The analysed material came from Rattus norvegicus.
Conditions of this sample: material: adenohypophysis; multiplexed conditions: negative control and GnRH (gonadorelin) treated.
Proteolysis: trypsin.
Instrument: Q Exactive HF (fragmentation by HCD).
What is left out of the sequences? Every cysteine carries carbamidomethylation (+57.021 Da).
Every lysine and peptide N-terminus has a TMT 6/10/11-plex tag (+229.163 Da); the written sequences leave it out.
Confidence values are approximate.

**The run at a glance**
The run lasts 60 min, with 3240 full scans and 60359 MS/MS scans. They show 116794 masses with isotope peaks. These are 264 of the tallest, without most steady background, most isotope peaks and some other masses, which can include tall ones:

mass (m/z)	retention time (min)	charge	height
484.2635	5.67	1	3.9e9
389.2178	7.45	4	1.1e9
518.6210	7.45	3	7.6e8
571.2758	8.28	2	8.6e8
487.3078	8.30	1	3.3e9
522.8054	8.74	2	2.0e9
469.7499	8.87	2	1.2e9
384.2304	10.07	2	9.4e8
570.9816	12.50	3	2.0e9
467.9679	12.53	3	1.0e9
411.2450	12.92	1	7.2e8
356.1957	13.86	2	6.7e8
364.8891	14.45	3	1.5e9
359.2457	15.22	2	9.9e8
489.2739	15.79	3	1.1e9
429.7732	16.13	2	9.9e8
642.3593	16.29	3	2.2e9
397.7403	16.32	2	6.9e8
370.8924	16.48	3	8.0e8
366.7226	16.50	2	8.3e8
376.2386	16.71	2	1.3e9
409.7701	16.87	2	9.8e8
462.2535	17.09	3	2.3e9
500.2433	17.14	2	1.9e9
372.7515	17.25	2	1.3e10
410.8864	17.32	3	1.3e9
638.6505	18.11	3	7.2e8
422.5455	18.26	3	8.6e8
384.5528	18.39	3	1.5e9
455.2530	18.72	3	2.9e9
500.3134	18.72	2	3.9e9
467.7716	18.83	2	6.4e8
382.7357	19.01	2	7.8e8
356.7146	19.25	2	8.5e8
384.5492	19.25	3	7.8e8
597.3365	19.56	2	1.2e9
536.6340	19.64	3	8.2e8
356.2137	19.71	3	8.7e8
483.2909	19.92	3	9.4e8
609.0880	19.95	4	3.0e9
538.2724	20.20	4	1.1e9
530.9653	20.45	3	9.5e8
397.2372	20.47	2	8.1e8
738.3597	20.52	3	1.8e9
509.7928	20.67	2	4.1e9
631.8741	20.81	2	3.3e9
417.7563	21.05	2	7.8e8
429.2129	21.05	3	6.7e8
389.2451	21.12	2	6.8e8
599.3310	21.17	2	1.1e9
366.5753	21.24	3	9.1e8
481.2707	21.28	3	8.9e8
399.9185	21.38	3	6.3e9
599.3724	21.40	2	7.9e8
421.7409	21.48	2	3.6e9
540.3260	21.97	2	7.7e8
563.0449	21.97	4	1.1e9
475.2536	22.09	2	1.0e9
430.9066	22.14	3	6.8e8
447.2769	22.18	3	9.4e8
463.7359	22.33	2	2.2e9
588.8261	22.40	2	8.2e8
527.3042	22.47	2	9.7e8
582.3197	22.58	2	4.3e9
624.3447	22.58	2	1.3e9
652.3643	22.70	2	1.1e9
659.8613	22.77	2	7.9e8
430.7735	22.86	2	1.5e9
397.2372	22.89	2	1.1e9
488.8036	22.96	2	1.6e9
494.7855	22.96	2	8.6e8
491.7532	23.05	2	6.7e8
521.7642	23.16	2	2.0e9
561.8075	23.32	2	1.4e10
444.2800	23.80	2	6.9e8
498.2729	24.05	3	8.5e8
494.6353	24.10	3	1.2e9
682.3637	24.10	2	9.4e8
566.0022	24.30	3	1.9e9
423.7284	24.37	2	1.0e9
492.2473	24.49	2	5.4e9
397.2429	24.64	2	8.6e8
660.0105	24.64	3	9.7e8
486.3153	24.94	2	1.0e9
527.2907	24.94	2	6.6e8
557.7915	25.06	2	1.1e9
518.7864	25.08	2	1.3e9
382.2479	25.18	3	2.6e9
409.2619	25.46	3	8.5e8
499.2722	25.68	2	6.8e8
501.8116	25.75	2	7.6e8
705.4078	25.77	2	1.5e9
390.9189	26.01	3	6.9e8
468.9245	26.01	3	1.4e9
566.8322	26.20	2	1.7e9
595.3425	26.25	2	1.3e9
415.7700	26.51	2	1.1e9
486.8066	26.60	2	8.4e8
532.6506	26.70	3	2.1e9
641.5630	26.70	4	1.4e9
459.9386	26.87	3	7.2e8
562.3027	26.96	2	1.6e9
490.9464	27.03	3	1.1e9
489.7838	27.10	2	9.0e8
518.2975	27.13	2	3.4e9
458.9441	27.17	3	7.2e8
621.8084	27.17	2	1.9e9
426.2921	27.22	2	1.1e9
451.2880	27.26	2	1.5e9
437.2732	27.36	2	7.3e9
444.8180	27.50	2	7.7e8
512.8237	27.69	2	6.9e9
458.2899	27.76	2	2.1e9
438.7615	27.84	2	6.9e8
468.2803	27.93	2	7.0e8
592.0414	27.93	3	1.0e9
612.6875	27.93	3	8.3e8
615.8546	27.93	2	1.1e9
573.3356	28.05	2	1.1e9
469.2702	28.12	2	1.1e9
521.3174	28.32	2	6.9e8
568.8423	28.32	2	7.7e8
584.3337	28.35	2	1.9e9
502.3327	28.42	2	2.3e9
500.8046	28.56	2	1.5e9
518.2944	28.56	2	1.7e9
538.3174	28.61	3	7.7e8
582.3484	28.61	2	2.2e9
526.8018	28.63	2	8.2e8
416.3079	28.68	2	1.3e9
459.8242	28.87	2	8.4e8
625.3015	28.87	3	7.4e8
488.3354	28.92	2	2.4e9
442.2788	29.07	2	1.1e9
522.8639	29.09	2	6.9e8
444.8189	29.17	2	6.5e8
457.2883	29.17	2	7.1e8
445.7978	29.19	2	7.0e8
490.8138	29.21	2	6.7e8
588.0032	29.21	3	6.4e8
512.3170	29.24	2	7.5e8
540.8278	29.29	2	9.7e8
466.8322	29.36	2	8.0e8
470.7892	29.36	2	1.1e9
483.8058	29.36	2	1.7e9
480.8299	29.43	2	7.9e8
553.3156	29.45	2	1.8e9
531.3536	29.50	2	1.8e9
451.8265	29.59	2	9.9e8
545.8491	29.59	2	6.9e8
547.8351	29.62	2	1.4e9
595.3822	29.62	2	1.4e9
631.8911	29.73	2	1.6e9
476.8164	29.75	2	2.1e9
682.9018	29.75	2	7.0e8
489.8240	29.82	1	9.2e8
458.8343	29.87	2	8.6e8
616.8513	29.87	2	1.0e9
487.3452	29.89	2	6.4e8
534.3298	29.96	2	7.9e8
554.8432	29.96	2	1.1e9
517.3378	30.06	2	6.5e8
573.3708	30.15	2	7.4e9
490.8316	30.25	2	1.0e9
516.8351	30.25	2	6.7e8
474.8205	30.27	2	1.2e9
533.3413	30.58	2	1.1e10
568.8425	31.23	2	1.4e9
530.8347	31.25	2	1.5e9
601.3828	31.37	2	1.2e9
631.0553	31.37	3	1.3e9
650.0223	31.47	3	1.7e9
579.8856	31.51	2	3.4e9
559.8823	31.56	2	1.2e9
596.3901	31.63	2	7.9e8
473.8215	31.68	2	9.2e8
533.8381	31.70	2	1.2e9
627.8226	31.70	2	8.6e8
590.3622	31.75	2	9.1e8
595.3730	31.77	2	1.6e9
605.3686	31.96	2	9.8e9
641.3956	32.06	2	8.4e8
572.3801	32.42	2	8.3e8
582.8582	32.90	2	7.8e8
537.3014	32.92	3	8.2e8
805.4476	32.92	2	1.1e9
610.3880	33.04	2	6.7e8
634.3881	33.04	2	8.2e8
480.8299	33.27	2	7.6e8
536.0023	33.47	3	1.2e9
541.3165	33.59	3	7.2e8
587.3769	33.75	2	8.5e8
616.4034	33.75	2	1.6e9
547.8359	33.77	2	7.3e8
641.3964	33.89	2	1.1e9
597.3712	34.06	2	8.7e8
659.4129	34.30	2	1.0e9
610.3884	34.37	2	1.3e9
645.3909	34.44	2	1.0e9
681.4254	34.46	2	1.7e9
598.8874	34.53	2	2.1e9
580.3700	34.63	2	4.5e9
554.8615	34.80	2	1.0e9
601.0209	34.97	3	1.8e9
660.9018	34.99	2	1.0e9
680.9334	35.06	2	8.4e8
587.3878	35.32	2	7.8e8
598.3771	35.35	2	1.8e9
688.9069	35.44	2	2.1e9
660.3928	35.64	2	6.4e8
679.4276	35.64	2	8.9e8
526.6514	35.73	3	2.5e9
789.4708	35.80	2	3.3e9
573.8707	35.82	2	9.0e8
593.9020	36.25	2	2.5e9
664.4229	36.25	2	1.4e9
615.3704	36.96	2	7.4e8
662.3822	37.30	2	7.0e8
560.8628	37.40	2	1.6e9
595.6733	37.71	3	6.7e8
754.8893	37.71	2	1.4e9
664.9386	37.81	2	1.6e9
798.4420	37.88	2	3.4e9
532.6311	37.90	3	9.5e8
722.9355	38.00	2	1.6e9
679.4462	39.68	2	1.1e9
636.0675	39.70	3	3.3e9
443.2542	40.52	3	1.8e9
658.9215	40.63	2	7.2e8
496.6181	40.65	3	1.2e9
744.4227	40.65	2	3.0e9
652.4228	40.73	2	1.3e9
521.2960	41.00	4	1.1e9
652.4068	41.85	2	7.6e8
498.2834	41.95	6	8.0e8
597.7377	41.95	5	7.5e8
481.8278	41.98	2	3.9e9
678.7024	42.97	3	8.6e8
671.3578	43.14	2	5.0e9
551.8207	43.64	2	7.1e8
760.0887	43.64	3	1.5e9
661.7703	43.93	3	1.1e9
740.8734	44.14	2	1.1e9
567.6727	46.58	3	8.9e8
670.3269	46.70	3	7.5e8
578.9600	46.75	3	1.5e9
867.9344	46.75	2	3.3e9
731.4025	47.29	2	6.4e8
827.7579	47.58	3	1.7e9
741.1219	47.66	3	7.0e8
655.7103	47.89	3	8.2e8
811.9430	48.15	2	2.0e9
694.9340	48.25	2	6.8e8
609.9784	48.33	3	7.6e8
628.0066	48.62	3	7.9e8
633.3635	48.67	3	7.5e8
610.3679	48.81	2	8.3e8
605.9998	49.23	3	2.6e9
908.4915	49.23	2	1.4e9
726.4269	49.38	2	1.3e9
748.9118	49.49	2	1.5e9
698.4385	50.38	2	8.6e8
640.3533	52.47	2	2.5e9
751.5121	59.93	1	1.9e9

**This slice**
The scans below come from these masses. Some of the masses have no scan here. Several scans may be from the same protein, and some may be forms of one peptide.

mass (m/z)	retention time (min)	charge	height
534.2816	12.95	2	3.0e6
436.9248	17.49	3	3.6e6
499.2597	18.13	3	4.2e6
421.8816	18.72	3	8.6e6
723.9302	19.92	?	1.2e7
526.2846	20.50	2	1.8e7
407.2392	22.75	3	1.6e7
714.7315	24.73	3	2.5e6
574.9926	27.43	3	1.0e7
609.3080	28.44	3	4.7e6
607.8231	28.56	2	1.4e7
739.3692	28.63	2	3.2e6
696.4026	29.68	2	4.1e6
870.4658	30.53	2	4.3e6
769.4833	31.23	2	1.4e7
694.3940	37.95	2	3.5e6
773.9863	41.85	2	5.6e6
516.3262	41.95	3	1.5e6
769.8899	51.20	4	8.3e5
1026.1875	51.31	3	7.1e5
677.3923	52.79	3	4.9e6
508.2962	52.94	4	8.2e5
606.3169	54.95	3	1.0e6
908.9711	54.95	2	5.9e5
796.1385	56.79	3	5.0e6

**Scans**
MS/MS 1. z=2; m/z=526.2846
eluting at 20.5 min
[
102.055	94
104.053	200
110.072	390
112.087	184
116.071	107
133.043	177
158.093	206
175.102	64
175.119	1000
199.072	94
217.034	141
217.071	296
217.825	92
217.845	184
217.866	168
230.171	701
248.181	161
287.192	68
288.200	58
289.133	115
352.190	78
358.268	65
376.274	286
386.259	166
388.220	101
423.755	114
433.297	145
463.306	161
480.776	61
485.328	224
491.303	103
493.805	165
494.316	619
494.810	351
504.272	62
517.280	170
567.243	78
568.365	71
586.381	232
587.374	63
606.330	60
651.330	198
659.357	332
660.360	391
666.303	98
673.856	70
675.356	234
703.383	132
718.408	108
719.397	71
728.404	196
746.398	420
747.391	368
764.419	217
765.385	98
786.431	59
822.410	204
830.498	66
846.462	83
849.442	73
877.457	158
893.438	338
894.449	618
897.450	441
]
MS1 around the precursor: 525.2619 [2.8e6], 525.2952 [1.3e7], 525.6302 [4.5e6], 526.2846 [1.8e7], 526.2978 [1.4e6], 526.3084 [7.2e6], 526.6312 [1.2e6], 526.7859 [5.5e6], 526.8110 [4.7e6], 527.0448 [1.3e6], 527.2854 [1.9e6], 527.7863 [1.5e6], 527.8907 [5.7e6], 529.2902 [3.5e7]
Peptide: GVVTCMR (near certain, 99%)
Source protein: Ribosomal RNA-processing protein 42 (Exosc7, A0ABK0M8G9)
Annotation: 175.12 -> y1, 230.17 -> cleaved tag, 746.40 -> b5, 586.38 -> b4, 485.33 -> b3, 158.09 -> y1-NH3, 104.05 -> Imm-M, 728.40 -> b5-H2O, 112.09 -> Imm-R-NH3, 133.04 -> Imm-C(cam), 517.28 -> precursor-H2O++, 386.26 -> b2, 877.46 -> b6, 289.13 -> y2-NH3, 718.41 -> a5, 765.39 -> y6, 666.30 -> y5, 567.24 -> y4, 568.37 -> b4-H2O, 287.19 -> b1, 358.27 -> a2

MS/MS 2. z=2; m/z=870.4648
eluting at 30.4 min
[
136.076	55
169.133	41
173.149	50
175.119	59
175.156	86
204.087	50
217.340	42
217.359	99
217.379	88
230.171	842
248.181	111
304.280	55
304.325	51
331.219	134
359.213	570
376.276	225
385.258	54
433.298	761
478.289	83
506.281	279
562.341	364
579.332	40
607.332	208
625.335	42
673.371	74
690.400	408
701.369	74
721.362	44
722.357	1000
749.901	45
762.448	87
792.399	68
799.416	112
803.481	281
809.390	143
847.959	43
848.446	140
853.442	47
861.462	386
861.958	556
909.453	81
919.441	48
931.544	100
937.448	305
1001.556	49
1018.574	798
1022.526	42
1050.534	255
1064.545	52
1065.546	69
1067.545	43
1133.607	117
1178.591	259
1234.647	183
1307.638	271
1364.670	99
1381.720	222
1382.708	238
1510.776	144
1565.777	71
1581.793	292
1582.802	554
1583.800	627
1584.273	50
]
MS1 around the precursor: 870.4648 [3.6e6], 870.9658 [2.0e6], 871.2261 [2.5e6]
Peptide: EFTDSQLQEGK (near certain, 99%)
Source protein: Transgelin (Tagln, P31232)
Annotation: 722.36 -> b4, 230.17 -> cleaved tag, 1018.57 -> y7, 433.30 -> y2, 359.21 -> b1, 861.96 -> precursor-NH3++, 690.40 -> y4, 861.46 -> precursor-H2O++, 562.34 -> y3, 937.45 -> b6, 803.48 -> y5, 506.28 -> b2, 1307.64 -> b9, 1178.59 -> b8, 1050.53 -> b7, 376.28 -> y1, 1381.72 -> y10, 607.33 -> b3, 1234.65 -> y9, 809.39 -> b5, 331.22 -> a1, 1133.61 -> y8, 931.54 -> y6, 1364.67 -> b10, 478.29 -> a2, 909.45 -> a6, 673.37 -> y4-NH3, 1001.56 -> y7-NH3, 919.44 -> b6-H2O, 579.33 -> a3

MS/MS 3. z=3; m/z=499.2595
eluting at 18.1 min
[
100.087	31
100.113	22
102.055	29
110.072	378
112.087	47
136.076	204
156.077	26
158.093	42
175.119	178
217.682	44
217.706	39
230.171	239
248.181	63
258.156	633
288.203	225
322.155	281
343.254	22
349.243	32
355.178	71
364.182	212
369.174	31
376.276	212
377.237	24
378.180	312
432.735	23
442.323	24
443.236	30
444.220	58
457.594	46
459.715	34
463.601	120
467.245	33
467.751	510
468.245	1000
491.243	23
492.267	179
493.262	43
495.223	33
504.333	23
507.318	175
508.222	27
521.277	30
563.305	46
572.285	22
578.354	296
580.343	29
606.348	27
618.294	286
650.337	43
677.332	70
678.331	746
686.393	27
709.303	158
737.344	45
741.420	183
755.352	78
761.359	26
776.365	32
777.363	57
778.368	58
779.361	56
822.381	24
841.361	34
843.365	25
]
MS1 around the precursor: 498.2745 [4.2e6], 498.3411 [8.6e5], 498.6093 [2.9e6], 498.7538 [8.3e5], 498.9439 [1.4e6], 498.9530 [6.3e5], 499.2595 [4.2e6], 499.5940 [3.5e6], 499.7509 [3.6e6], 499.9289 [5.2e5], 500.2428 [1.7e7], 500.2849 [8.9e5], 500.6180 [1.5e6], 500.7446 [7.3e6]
Peptide: ESGN(+0.98)HYAMK (very likely, 95%)
Source protein: cAMP-dependent protein kinase catalytic subunit alpha (Prkaca, P27791)
Annotation: 110.07 -> Imm-H, 378.18 -> b5++, 578.35 -> y3, 618.29 -> b4, 230.17 -> cleaved tag, 376.28 -> y1, 136.08 -> Imm-Y, 741.42 -> y4, 507.32 -> y2, 755.35 -> b5, 737.34 -> b5-H2O, 493.26 -> precursor-H2O+++, 459.72 -> b6++, 369.17 -> b5-H2O++, 102.06 -> Imm-E

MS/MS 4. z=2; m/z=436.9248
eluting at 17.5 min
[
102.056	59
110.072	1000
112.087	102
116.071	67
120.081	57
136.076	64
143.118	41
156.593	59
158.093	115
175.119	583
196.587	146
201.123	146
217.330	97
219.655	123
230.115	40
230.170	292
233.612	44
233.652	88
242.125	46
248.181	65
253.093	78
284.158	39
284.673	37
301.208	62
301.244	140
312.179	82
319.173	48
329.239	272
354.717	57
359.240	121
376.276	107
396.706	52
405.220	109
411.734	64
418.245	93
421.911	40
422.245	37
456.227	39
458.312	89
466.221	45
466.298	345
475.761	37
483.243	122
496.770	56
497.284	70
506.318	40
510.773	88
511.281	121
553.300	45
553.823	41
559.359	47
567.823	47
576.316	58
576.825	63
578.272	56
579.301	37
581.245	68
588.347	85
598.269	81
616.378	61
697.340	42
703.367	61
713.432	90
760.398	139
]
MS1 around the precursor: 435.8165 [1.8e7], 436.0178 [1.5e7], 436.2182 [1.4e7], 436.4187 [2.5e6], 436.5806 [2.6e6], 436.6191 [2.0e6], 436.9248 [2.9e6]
Peptide: unassigned

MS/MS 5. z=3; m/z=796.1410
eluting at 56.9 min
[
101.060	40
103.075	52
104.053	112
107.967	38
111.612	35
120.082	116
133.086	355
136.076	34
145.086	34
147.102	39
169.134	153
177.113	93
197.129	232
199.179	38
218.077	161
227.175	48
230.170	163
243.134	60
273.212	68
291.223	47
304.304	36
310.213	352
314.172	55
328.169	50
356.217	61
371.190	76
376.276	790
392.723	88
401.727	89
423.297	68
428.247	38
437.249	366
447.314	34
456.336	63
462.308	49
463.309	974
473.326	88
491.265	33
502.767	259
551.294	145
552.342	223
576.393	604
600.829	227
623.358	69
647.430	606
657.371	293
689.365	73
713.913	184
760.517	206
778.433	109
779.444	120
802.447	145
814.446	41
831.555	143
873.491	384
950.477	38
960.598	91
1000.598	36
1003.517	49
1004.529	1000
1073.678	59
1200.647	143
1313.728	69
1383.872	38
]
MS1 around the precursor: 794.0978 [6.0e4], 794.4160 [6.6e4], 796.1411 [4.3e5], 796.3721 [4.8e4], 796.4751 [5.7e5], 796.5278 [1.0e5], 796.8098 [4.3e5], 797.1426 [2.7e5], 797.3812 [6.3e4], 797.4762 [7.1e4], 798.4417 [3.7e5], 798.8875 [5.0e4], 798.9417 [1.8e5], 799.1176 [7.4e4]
Peptide: SSSPTIAMPVLLEALALSK (near certain, 99%)
Source protein: Anaphase-promoting complex subunit 5 (Anapc5, A1L1K3)
Annotation: 1004.53 -> b8, 463.31 -> y2, 376.28 -> y1, 647.43 -> y4, 576.39 -> y3, 873.49 -> b7, 310.21 -> internal PVL, 197.13 -> internal PV, 552.34 -> internal PVLLE, 760.52 -> y5, 230.17 -> cleaved tag, 169.13 -> internal PV-CO, 802.45 -> b6, 1200.65 -> b10, 831.56 -> y6, 104.05 -> Imm-M, 960.60 -> y7, 689.37 -> b5, 1313.73 -> b11, 423.30 -> internal PVLL, 356.22 -> internal LLE, 243.13 -> internal LE, 1073.68 -> y8, 314.17 -> internal LEA, 328.17 -> internal MPV, 227.18 -> internal LL, 199.18 -> internal LL-CO, 491.27 -> b3

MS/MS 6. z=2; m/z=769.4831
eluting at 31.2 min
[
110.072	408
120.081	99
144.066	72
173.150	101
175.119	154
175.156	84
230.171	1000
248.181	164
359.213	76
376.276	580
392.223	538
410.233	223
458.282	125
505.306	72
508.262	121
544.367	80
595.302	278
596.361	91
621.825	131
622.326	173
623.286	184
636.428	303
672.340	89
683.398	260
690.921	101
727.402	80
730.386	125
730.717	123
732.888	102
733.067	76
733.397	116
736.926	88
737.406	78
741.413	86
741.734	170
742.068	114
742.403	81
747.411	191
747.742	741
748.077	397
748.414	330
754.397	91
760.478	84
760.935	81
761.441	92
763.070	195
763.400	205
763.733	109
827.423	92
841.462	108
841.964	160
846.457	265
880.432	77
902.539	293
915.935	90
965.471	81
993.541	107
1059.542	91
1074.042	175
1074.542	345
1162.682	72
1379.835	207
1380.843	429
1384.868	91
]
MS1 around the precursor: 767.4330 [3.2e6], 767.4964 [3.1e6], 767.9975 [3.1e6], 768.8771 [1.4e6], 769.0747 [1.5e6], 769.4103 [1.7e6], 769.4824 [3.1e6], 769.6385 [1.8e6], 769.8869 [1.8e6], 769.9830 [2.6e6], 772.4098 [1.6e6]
Peptide: AKEDFLK (toss-up, 40%); DKEAFIK (long shot, 10%)
Different peptides fit this precursor.
Source protein: cAMP-dependent protein kinase catalytic subunit alpha (Prkaca, P27791), if the peptide is right
Annotation for the first candidate: 230.17 -> cleaved tag, 376.28 -> y1, 636.43 -> y3, 902.54 -> b4, 120.08 -> Imm-F, 760.48 -> precursor-H2O++, 1162.68 -> b6

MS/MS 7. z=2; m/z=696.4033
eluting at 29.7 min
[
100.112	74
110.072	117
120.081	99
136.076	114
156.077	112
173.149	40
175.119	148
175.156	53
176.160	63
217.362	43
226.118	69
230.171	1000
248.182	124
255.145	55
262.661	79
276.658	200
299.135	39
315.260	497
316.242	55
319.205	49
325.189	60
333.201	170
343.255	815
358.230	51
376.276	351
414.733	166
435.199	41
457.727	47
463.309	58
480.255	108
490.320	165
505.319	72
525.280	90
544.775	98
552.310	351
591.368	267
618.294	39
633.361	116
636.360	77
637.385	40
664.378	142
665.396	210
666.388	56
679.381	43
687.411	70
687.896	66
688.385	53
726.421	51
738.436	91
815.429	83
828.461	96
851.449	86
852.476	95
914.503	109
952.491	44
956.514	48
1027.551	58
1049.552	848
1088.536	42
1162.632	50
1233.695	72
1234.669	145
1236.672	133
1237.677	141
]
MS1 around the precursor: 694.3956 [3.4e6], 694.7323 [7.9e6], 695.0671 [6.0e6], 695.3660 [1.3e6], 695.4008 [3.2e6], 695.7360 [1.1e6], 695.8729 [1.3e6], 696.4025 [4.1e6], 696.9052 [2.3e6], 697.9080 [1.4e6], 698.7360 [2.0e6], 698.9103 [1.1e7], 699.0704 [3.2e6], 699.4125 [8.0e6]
Peptide: IPTSQMEK (near certain, 98%)
Source protein: Growth factor receptor-bound protein 10 (Grb10, P0CE43)
Annotation: 230.17 -> cleaved tag, 1049.55 -> y7, 343.26 -> b1, 315.26 -> a1, 376.28 -> y1, 738.44 -> b5-H2O, 525.28 -> y7++, 851.45 -> y5, 636.36 -> y3, 505.32 -> y2, 687.90 -> precursor-NH3++, 952.49 -> y6

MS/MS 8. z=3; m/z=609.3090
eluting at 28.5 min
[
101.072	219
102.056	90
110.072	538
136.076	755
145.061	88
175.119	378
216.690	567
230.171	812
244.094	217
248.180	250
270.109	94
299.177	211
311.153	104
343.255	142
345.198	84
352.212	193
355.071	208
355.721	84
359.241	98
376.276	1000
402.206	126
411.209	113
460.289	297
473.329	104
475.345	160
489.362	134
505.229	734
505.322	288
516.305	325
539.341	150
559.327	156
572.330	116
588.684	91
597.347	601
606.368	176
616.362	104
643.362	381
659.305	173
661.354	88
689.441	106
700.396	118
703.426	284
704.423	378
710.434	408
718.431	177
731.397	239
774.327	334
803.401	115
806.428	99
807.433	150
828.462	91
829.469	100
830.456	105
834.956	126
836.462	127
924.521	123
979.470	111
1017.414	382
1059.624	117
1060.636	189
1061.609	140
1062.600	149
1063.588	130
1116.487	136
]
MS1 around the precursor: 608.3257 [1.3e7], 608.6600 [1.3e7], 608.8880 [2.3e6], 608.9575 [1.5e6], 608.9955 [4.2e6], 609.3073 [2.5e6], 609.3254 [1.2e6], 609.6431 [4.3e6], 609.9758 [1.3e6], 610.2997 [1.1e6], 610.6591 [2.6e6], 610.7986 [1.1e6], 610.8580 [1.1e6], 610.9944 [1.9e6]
Peptide: CDPGDQDVIHTALR (near certain, 99%)
Source protein: Nudix hydrolase 8 (Nudt8, A0ABK0LSJ3)
Annotation: 230.17 -> cleaved tag, 505.23 -> b2, 597.35 -> y5, 110.07 -> Imm-H, 710.43 -> y6, 1017.41 -> b7, 175.12 -> y1, 774.33 -> b5, 460.29 -> y4, 101.07 -> Imm-Q, 299.18 -> y5++, 659.31 -> b4, 1116.49 -> b8, 924.52 -> y8, 359.24 -> y3, 270.11 -> internal DPG, 661.35 -> y12++, 355.72 -> y6++

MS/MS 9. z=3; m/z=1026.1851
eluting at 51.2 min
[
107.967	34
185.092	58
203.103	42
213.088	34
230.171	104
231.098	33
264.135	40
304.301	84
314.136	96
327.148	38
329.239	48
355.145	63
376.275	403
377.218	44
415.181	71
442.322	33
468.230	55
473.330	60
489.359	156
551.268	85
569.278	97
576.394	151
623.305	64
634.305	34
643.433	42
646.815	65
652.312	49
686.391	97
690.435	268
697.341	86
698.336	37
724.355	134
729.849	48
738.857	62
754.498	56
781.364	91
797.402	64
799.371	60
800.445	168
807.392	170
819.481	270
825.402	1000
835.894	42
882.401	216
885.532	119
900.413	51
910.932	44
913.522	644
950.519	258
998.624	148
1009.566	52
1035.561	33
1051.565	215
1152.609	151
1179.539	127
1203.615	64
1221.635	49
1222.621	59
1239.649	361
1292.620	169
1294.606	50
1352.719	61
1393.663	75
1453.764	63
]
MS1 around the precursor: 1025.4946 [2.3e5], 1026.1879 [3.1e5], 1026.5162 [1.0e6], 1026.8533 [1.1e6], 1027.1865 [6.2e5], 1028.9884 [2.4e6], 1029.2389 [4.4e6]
Peptide: DFMTTPPCITTETISTTMENSLK (near certain, 99%)
Source protein: Band 4.1-like protein 1 (Epb41l1, Q9WTP0)
Annotation: 825.40 -> b5, 376.28 -> y1, 1239.65 -> y9, 819.48 -> y5, 690.44 -> y4, 950.52 -> y6, 1051.57 -> y7, 807.39 -> b5-H2O, 1292.62 -> b9, 489.36 -> y2, 1152.61 -> y8, 576.39 -> y3, 724.36 -> b4, 1179.54 -> b8, 230.17 -> cleaved tag, 569.28 -> internal PPCIT, 1393.66 -> b10, 797.40 -> a5, 623.31 -> b3, 1453.76 -> y11, 355.15 -> internal PPC, 1352.72 -> y10, 1222.62 -> y9-NH3, 185.09 -> internal TT-H2O, 468.23 -> internal PPCI, 1221.64 -> y9-H2O, 203.10 -> internal TT, 213.09 -> internal TE-H2O, 231.10 -> internal TE

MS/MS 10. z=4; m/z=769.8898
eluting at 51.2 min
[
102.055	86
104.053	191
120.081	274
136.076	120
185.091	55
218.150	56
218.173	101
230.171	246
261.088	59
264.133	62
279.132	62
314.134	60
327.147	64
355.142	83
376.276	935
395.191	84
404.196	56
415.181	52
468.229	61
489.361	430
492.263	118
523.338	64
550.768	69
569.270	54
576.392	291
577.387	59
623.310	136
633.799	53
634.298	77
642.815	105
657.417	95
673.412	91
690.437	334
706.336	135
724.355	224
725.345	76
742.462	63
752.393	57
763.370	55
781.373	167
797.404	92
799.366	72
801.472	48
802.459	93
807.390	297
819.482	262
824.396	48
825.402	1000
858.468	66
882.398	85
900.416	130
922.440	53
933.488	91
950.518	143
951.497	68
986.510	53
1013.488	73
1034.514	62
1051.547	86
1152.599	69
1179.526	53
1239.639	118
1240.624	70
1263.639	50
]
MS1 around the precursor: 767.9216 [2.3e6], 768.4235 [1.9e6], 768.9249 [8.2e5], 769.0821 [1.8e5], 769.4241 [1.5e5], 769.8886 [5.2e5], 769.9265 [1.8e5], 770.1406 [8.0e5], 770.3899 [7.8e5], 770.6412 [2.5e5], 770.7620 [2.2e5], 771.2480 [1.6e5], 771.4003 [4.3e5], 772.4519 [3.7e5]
Same neutral mass as scan 9, in a different charge state and at about the same time. Shared peaks include that scan's y2, y3, y4, y5, y6, y7, y8 and y9.
Peptide: DFMTTPPCITTETISTTMENSLK (near certain, 99%)
Source protein: Band 4.1-like protein 1 (Epb41l1, Q9WTP0)
Annotation: 825.40 -> b5, 376.28 -> y1, 489.36 -> y2, 690.44 -> y4, 807.39 -> b5-H2O, 576.39 -> y3, 120.08 -> Imm-F, 819.48 -> y5, 230.17 -> cleaved tag, 724.36 -> b4, 104.05 -> Imm-M, 950.52 -> y6, 623.31 -> b3, 706.34 -> b4-H2O, 1239.64 -> y9, 492.26 -> b2, 802.46 -> y5-NH3, 797.40 -> a5, 673.41 -> y4-NH3, 933.49 -> y6-NH3, 1051.55 -> y7, 102.06 -> Imm-E, 355.14 -> internal PPC, 1152.60 -> y8, 468.23 -> internal PPCI, 261.09 -> internal ME, 922.44 -> b6, 1179.53 -> b8, 801.47 -> y5-H2O

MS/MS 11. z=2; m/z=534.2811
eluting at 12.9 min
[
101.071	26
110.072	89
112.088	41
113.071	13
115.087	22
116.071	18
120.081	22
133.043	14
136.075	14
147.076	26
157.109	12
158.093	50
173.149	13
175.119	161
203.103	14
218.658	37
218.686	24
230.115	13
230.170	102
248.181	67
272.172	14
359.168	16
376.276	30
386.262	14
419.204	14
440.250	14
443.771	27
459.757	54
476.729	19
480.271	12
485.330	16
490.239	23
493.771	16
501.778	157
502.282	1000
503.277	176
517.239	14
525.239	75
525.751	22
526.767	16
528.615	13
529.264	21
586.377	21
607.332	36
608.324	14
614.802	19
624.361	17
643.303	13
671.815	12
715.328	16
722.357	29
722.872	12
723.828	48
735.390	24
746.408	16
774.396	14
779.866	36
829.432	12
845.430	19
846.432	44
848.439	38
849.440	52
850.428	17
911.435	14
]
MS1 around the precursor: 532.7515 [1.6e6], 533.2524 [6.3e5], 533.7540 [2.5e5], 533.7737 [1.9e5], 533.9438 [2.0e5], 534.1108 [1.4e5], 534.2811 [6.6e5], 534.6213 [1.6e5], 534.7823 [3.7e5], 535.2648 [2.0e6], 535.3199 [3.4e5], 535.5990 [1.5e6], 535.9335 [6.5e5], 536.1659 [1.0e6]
Relative to scan 1, the neutral mass is about 15.99 Da heavier. Recurring here: that scan's b2, b3, b4, b5 and y1.
Peptide: GVVTCM(+15.99)R (very likely, 90%)
Source protein: Ribosomal RNA-processing protein 42 (Exosc7, A0ABK0M8G9)
Annotation: 502.28 -> precursor-CH4SO++, 175.12 -> y1, 230.17 -> cleaved tag, 158.09 -> y1-NH3, 112.09 -> Imm-R-NH3, 586.38 -> b4, 485.33 -> b3, 746.41 -> b5, 133.04 -> Imm-C(cam), 386.26 -> b2, 157.11 -> y1-H2O

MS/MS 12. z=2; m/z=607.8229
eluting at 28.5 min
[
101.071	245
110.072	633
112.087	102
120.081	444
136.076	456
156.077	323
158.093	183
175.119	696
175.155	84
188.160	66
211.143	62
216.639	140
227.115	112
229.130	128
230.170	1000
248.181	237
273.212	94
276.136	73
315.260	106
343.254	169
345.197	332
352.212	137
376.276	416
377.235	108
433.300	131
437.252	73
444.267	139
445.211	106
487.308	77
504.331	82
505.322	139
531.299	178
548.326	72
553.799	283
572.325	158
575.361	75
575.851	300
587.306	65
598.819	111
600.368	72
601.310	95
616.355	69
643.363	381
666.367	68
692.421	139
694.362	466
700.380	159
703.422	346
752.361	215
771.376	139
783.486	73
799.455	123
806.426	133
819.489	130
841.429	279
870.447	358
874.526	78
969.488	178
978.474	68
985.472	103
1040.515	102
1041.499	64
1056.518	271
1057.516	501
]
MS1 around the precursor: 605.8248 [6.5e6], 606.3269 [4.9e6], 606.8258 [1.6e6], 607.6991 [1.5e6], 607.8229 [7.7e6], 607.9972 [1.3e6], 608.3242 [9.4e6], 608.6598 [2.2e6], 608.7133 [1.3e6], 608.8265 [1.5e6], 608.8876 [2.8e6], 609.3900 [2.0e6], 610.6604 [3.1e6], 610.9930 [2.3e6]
Peptide: DVSYFQAR (near certain, 99%)
Source protein: Anaphase-promoting complex subunit 5 (Anapc5, A1L1K3)
Annotation: 230.17 -> cleaved tag, 175.12 -> y1, 694.36 -> b4, 136.08 -> Imm-Y, 120.08 -> Imm-F, 870.45 -> y7, 345.20 -> b1, 841.43 -> b5, 101.07 -> Imm-Q, 158.09 -> y1-NH3, 531.30 -> b3, 969.49 -> b6, 444.27 -> b2, 771.38 -> y6, 229.13 -> y2-NH3, 598.82 -> precursor-H2O++, 112.09 -> Imm-R-NH3, 666.37 -> a4

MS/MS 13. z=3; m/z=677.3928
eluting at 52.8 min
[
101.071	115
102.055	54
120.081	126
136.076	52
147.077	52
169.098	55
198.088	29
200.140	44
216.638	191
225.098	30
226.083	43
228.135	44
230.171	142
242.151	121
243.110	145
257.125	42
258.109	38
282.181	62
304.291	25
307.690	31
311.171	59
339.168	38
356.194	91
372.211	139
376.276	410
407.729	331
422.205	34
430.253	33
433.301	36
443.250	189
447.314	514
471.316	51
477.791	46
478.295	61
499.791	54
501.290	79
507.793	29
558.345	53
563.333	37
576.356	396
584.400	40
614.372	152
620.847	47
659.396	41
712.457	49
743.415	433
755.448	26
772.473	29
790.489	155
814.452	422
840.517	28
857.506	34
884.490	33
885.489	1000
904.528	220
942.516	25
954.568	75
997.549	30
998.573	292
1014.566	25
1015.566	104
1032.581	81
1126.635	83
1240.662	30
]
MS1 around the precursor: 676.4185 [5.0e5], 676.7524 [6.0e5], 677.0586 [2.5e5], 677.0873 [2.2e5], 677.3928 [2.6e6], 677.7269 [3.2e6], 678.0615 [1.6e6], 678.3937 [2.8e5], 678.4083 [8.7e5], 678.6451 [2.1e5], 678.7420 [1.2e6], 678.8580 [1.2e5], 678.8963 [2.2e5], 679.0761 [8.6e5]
Peptide: AEALEAAIQNLTEAK (near certain, 99%)
Source protein: Anaphase-promoting complex subunit 5 (Anapc5, A1L1K3)
Annotation: 885.49 -> b7, 447.31 -> y2, 743.42 -> b5, 814.45 -> b6, 376.28 -> y1, 576.36 -> y3, 998.57 -> b8, 904.53 -> y6, 790.49 -> y5, 614.37 -> b4, 243.11 -> internal QN, 230.17 -> cleaved tag, 242.15 -> internal IQ, 101.07 -> Imm-Q, 1015.57 -> y7-NH3, 356.19 -> internal IQN, 1126.64 -> b9, 1032.58 -> y7, 501.29 -> b3, 102.06 -> Imm-E, 558.35 -> y3-H2O, 200.14 -> internal NL-CO, 228.14 -> internal NL, 659.40 -> y4-H2O, 430.25 -> b2, 772.47 -> y5-H2O, 507.79 -> y7-H2O++

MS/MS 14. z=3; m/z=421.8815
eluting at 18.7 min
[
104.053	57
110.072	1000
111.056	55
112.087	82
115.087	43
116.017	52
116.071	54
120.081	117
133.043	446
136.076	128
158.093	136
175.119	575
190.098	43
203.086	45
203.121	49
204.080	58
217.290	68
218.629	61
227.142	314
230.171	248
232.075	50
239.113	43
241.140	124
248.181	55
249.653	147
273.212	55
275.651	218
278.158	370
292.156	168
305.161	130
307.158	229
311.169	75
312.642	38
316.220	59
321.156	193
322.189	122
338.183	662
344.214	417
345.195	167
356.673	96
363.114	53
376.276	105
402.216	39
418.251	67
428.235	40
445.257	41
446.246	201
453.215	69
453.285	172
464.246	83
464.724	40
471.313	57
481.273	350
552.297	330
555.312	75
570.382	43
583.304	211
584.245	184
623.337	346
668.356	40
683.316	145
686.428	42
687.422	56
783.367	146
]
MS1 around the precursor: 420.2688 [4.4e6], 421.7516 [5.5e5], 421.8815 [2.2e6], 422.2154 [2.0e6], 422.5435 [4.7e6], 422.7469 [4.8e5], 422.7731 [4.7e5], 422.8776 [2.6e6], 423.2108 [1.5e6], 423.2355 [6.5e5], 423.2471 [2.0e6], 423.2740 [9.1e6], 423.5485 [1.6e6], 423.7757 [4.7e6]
Peptide: NHCAMVFR (near certain, 99%)
Source protein: Anaphase-promoting complex subunit 5 (Anapc5, A1L1K3)
Annotation: 110.07 -> Imm-H, 175.12 -> y1, 133.04 -> Imm-C(cam), 344.21 -> b1, 481.27 -> b2, 623.34 -> y5, 552.30 -> y4, 230.17 -> cleaved tag, 321.16 -> b3++, 783.37 -> y6, 158.09 -> y1-NH3, 305.16 -> y2-NH3, 241.14 -> b2++, 322.19 -> y2, 120.08 -> Imm-F, 356.67 -> b4++, 464.25 -> b2-NH3, 112.09 -> Imm-R-NH3, 316.22 -> a1, 204.08 -> internal CA-CO, 104.05 -> Imm-M, 363.11 -> internal CAM, 232.08 -> internal CA, 203.09 -> internal AM, 312.64 -> b3-NH3++

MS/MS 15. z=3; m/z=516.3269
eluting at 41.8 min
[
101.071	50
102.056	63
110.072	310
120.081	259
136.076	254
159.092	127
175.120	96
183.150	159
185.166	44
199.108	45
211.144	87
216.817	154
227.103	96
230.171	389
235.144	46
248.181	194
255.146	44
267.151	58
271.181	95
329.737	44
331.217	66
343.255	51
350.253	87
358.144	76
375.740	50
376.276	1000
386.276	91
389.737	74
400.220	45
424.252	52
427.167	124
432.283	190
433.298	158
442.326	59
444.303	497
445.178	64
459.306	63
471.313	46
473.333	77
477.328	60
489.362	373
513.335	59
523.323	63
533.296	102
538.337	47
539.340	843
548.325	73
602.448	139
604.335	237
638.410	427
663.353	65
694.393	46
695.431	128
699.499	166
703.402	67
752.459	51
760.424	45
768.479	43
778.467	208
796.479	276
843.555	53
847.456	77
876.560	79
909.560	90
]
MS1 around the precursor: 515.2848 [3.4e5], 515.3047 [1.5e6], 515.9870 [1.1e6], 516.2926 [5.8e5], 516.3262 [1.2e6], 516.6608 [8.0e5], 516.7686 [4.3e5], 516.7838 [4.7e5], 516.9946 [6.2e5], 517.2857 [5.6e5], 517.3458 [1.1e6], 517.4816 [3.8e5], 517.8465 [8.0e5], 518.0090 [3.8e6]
Peptide: TLPPGTIVYK (near certain, 99%)
Source protein: Beta-glucuronidase (Gusb, P06760)
Annotation: 376.28 -> y1, 539.34 -> y2, 444.30 -> b2, 638.41 -> b4, 230.17 -> cleaved tag, 796.48 -> b6, 136.08 -> Imm-Y, 778.47 -> b6-H2O, 183.15 -> internal LP-CO, 695.43 -> b5, 909.56 -> b7, 211.14 -> internal LP, 331.22 -> b1, 768.48 -> a6

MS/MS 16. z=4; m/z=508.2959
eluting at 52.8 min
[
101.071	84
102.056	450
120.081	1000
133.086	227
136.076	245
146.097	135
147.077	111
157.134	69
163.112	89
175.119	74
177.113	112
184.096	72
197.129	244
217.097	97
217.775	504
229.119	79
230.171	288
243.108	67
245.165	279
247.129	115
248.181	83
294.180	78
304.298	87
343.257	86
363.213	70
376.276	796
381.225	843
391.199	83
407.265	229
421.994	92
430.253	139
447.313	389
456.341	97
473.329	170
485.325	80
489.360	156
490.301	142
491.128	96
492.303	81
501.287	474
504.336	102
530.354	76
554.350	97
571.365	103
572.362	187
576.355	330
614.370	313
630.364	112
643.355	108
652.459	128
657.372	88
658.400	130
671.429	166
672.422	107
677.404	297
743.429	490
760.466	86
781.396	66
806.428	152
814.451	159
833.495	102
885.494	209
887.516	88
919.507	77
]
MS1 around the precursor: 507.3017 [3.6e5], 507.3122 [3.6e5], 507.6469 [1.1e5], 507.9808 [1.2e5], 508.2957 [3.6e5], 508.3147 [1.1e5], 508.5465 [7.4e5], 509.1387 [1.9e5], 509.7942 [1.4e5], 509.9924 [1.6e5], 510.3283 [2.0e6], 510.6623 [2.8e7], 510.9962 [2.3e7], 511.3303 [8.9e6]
The same neutral mass as scan 13, in a different charge state and at about the same time. Recurring here: that scan's b2, b3, b4, b6, b7, y1, y2 and y3.
Peptide: AEALEAAIQNLTEAK (near certain, 99%)
Source protein: Anaphase-promoting complex subunit 5 (Anapc5, A1L1K3)
Annotation: 376.28 -> y1, 501.29 -> b3, 102.06 -> Imm-E, 447.31 -> y2, 576.36 -> y3, 614.37 -> b4, 677.40 -> y4, 230.17 -> cleaved tag, 885.49 -> b7, 814.45 -> b6, 430.25 -> b2, 101.07 -> Imm-Q

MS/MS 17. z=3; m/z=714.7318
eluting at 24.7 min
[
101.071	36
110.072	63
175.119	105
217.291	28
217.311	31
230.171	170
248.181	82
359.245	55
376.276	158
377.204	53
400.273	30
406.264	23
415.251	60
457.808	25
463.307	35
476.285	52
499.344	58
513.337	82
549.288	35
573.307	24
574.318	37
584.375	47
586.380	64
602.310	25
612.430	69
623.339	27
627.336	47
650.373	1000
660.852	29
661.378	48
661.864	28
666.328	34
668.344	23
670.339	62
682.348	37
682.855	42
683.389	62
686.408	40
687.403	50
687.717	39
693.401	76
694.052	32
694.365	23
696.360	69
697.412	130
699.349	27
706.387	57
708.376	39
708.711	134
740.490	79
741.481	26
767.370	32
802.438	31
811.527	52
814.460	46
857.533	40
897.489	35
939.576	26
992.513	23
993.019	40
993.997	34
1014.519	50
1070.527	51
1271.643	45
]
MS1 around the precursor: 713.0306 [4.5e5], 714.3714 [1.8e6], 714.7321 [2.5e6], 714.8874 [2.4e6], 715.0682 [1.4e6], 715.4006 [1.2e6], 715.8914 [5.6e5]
Peptide: AVVLQAQNQM(+15.99)TEAHK (near certain, 99%)
Source protein: Anaphase-promoting complex subunit 5 (Anapc5, A1L1K3)
Annotation: 230.17 -> cleaved tag, 376.28 -> y1, 513.34 -> y2, 740.49 -> b5, 693.40 -> precursor-CH4SO+++, 612.43 -> b4, 110.07 -> Imm-H, 499.34 -> b3, 359.25 -> y1-NH3, 811.53 -> b6, 584.38 -> y3, 814.46 -> y5, 101.07 -> Imm-Q, 666.33 -> y9++, 400.27 -> b2, 939.58 -> b7, 602.31 -> y8++
Probably mixed in: GQPDTVQDALR (2+, m/z 714.89): 175.12 -> y1, 415.25 -> b2, 627.34 -> b4, 802.44 -> y7, 1014.52 -> y9, 1070.53 -> b8

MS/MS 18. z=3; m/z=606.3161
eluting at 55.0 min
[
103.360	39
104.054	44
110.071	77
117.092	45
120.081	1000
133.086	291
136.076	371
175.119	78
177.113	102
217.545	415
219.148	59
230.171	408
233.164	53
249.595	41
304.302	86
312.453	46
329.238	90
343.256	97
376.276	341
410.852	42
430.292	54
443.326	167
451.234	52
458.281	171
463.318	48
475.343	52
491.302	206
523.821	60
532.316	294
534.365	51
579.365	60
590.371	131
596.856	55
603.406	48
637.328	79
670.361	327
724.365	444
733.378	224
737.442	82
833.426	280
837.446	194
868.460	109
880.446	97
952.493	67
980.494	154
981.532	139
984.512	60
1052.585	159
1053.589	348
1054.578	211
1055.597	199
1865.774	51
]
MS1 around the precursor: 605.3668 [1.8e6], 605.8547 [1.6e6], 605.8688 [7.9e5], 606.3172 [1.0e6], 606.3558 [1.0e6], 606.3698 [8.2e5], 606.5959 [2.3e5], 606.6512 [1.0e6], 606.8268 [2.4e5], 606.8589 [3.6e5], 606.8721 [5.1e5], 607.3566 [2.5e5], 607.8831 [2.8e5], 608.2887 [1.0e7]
Peptide: LDPDYFISSVFER (near certain, 99%)
Source protein: E3 ubiquitin-protein ligase (Ubr3, D4A7F0)
Annotation: 120.08 -> Imm-F, 724.37 -> y6, 230.17 -> cleaved tag, 136.08 -> Imm-Y, 670.36 -> b4, 833.43 -> b5, 837.45 -> y7, 458.28 -> b2, 980.49 -> b6, 343.26 -> b1, 637.33 -> y5, 175.12 -> y1, 952.49 -> a6, 984.51 -> y8, 430.29 -> a2, 451.23 -> y3

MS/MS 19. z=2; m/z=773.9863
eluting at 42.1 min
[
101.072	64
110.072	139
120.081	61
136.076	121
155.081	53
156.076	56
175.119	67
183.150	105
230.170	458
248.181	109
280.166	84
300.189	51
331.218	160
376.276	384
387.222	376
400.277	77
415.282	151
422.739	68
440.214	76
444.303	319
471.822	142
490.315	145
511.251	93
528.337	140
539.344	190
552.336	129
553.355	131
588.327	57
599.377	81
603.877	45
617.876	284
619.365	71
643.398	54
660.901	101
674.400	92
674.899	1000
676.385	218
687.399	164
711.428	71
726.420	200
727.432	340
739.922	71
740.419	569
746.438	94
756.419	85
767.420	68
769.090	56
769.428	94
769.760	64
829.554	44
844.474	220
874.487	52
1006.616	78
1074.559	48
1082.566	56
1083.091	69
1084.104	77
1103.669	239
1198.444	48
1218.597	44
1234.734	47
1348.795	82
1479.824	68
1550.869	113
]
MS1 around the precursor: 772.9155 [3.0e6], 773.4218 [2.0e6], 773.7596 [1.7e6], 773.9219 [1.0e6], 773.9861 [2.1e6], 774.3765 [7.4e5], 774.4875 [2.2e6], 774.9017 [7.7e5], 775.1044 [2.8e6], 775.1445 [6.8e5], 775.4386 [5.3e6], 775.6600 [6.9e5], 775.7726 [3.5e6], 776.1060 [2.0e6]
The same neutral mass as scan 15, at another charge and at about the same time. Recurring here: scan 15's b1, b2, y1 and y2.
Peptide: TLPPGTIVYK (near certain, 99%)
Source protein: Beta-glucuronidase (Gusb, P06760)
Annotation: 230.17 -> cleaved tag, 376.28 -> y1, 444.30 -> b2, 1103.67 -> y8, 539.34 -> y2, 331.22 -> b1, 552.34 -> y8++, 136.08 -> Imm-Y, 1006.62 -> y7

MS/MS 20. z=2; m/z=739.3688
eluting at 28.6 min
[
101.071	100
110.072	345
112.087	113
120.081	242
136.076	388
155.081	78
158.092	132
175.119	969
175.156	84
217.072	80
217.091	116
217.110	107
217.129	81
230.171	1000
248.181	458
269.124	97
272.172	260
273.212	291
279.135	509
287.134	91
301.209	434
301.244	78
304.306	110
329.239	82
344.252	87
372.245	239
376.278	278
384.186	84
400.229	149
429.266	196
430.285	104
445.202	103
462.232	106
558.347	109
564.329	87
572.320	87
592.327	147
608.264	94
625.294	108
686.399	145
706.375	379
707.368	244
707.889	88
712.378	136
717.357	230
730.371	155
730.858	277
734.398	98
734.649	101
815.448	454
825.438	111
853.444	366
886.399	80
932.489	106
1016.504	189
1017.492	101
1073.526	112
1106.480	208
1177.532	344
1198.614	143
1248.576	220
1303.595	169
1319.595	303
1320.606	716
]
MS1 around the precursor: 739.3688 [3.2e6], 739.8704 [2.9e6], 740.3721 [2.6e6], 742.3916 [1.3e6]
Peptide: AAGYNFYGTER (near certain, 99%)
Source protein: DNA-directed RNA polymerase I subunit RPA2 (Polr1b, O54888)
Annotation: 230.17 -> cleaved tag, 175.12 -> y1, 301.21 -> b1, 136.08 -> Imm-Y, 706.38 -> b5, 853.44 -> b6, 1177.53 -> y10, 273.21 -> a1, 730.86 -> precursor-NH3++, 120.08 -> Imm-F, 372.25 -> b2, 1106.48 -> y9, 429.27 -> b3, 1016.50 -> b7, 730.37 -> precursor-H2O++, 592.33 -> b4, 158.09 -> y1-NH3, 112.09 -> Imm-R-NH3, 1073.53 -> b8, 625.29 -> y5, 462.23 -> y4, 445.20 -> y4-NH3, 608.26 -> y5-NH3, 287.13 -> y2-NH3, 344.25 -> a2, 886.40 -> y7

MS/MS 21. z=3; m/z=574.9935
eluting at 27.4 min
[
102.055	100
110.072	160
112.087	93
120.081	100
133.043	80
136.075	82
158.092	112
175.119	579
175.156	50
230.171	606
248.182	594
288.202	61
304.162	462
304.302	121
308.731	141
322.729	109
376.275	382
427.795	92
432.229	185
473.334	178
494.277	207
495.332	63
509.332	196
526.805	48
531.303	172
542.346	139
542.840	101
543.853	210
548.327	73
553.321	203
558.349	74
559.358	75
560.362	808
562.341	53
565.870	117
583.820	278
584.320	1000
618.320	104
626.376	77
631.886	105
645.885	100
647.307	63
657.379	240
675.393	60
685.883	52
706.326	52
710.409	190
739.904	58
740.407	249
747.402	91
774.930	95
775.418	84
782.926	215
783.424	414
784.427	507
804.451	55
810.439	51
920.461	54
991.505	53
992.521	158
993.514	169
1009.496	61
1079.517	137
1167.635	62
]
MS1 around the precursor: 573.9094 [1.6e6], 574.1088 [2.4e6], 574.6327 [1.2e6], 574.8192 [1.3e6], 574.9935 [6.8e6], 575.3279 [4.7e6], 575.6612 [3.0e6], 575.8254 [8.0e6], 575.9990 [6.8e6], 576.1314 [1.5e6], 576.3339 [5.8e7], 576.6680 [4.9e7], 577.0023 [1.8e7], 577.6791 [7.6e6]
Peptide: GKPLYICEER (near certain, 99%)
Source protein: E3 ubiquitin-protein ligase (Ubr3, D4A7F0)
Annotation: 230.17 -> cleaved tag, 175.12 -> y1, 304.16 -> y2, 509.33 -> b5++, 710.41 -> b8++, 1079.52 -> y8, 565.87 -> b6++, 158.09 -> y1-NH3, 322.73 -> b2++, 645.89 -> b7++, 102.06 -> Imm-E, 774.93 -> b9++, 112.09 -> Imm-R-NH3, 427.80 -> b4++, 136.08 -> Imm-Y, 133.04 -> Imm-C(cam), 706.33 -> y5

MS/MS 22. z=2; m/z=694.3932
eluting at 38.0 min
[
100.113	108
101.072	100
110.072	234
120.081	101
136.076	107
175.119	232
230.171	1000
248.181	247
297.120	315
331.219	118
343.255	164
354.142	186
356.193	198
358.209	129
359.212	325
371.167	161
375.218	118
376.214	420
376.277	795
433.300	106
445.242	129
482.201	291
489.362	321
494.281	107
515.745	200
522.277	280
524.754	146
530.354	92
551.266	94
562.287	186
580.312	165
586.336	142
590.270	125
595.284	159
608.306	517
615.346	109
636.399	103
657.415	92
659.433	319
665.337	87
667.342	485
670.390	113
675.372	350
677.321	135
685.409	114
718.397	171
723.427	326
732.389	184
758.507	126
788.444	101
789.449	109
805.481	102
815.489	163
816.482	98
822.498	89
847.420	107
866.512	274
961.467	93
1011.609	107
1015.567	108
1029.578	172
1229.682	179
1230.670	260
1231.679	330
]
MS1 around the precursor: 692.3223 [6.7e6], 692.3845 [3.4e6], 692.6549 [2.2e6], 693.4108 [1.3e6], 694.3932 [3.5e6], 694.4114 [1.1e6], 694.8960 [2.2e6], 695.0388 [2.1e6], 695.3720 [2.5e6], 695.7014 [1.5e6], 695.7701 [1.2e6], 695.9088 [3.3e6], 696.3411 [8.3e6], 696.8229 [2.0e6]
Peptide: EYPVPSLPTR (near certain, 99%)
Source protein: Hematopoietic lineage cell-specific protein (Hcls1, Q68FX4)
Annotation: 230.17 -> cleaved tag, 359.21 -> b1, 522.28 -> b2, 866.51 -> y8, 175.12 -> y1, 356.19 -> y3-NH3, 1029.58 -> y9, 718.40 -> b4, 331.22 -> a1, 670.39 -> y6, 1015.57 -> b7, 494.28 -> a2, 136.08 -> Imm-Y

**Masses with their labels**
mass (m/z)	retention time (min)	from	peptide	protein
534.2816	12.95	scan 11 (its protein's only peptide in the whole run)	GVVTCM(+15.99)R	Exosc7 (rests on one peptide)
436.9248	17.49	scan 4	unknown	-
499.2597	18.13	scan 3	ESGN(+0.98)HYAMK	Prkaca
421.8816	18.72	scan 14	NHCAMVFR	Anapc5
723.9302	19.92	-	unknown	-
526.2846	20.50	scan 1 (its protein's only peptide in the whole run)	GVVTCMR	Exosc7 (rests on one peptide)
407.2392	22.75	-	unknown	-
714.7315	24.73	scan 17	AVVLQAQNQM(+15.99)TEAHK	Anapc5
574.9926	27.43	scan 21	GKPLYICEER	Ubr3
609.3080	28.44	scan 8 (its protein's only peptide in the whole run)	CDPGDQDVIHTALR	Nudt8 (rests on one peptide)
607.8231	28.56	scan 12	DVSYFQAR	Anapc5
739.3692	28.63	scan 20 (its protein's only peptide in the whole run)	AAGYNFYGTER	Polr1b (rests on one peptide)
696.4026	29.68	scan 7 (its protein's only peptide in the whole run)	IPTSQMEK	Grb10 (rests on one peptide)
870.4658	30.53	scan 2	EFTDSQLQEGK	Tagln
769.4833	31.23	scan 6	AKEDFLK (only a guess)	Prkaca, if the peptide is right
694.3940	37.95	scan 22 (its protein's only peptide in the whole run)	EYPVPSLPTR	Hcls1 (rests on one peptide)
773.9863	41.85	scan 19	TLPPGTIVYK	Gusb
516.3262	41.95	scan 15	TLPPGTIVYK	Gusb
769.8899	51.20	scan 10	DFMTTPPCITTETISTTMENSLK	Epb41l1
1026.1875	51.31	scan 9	DFMTTPPCITTETISTTMENSLK	Epb41l1
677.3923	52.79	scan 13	AEALEAAIQNLTEAK	Anapc5
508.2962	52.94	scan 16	AEALEAAIQNLTEAK	Anapc5
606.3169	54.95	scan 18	LDPDYFISSVFER	Ubr3
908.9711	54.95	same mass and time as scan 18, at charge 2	LDPDYFISSVFER	Ubr3
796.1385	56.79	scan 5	SSSPTIAMPVLLEALALSK	Anapc5

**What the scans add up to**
- Scans 5, 12, 13, 14, 16 and 17: 5 peptides of Anaphase-promoting complex subunit 5 (Anapc5, A1L1K3). These scans cover residues 520-534, 566-584, 656-670, 684-691 and 703-710 of its 727 residues.
- Scans 18 and 21: 2 peptides of E3 ubiquitin-protein ligase (Ubr3, D4A7F0). These scans cover residues 720-732 and 1850-1859 of its 1886 residues.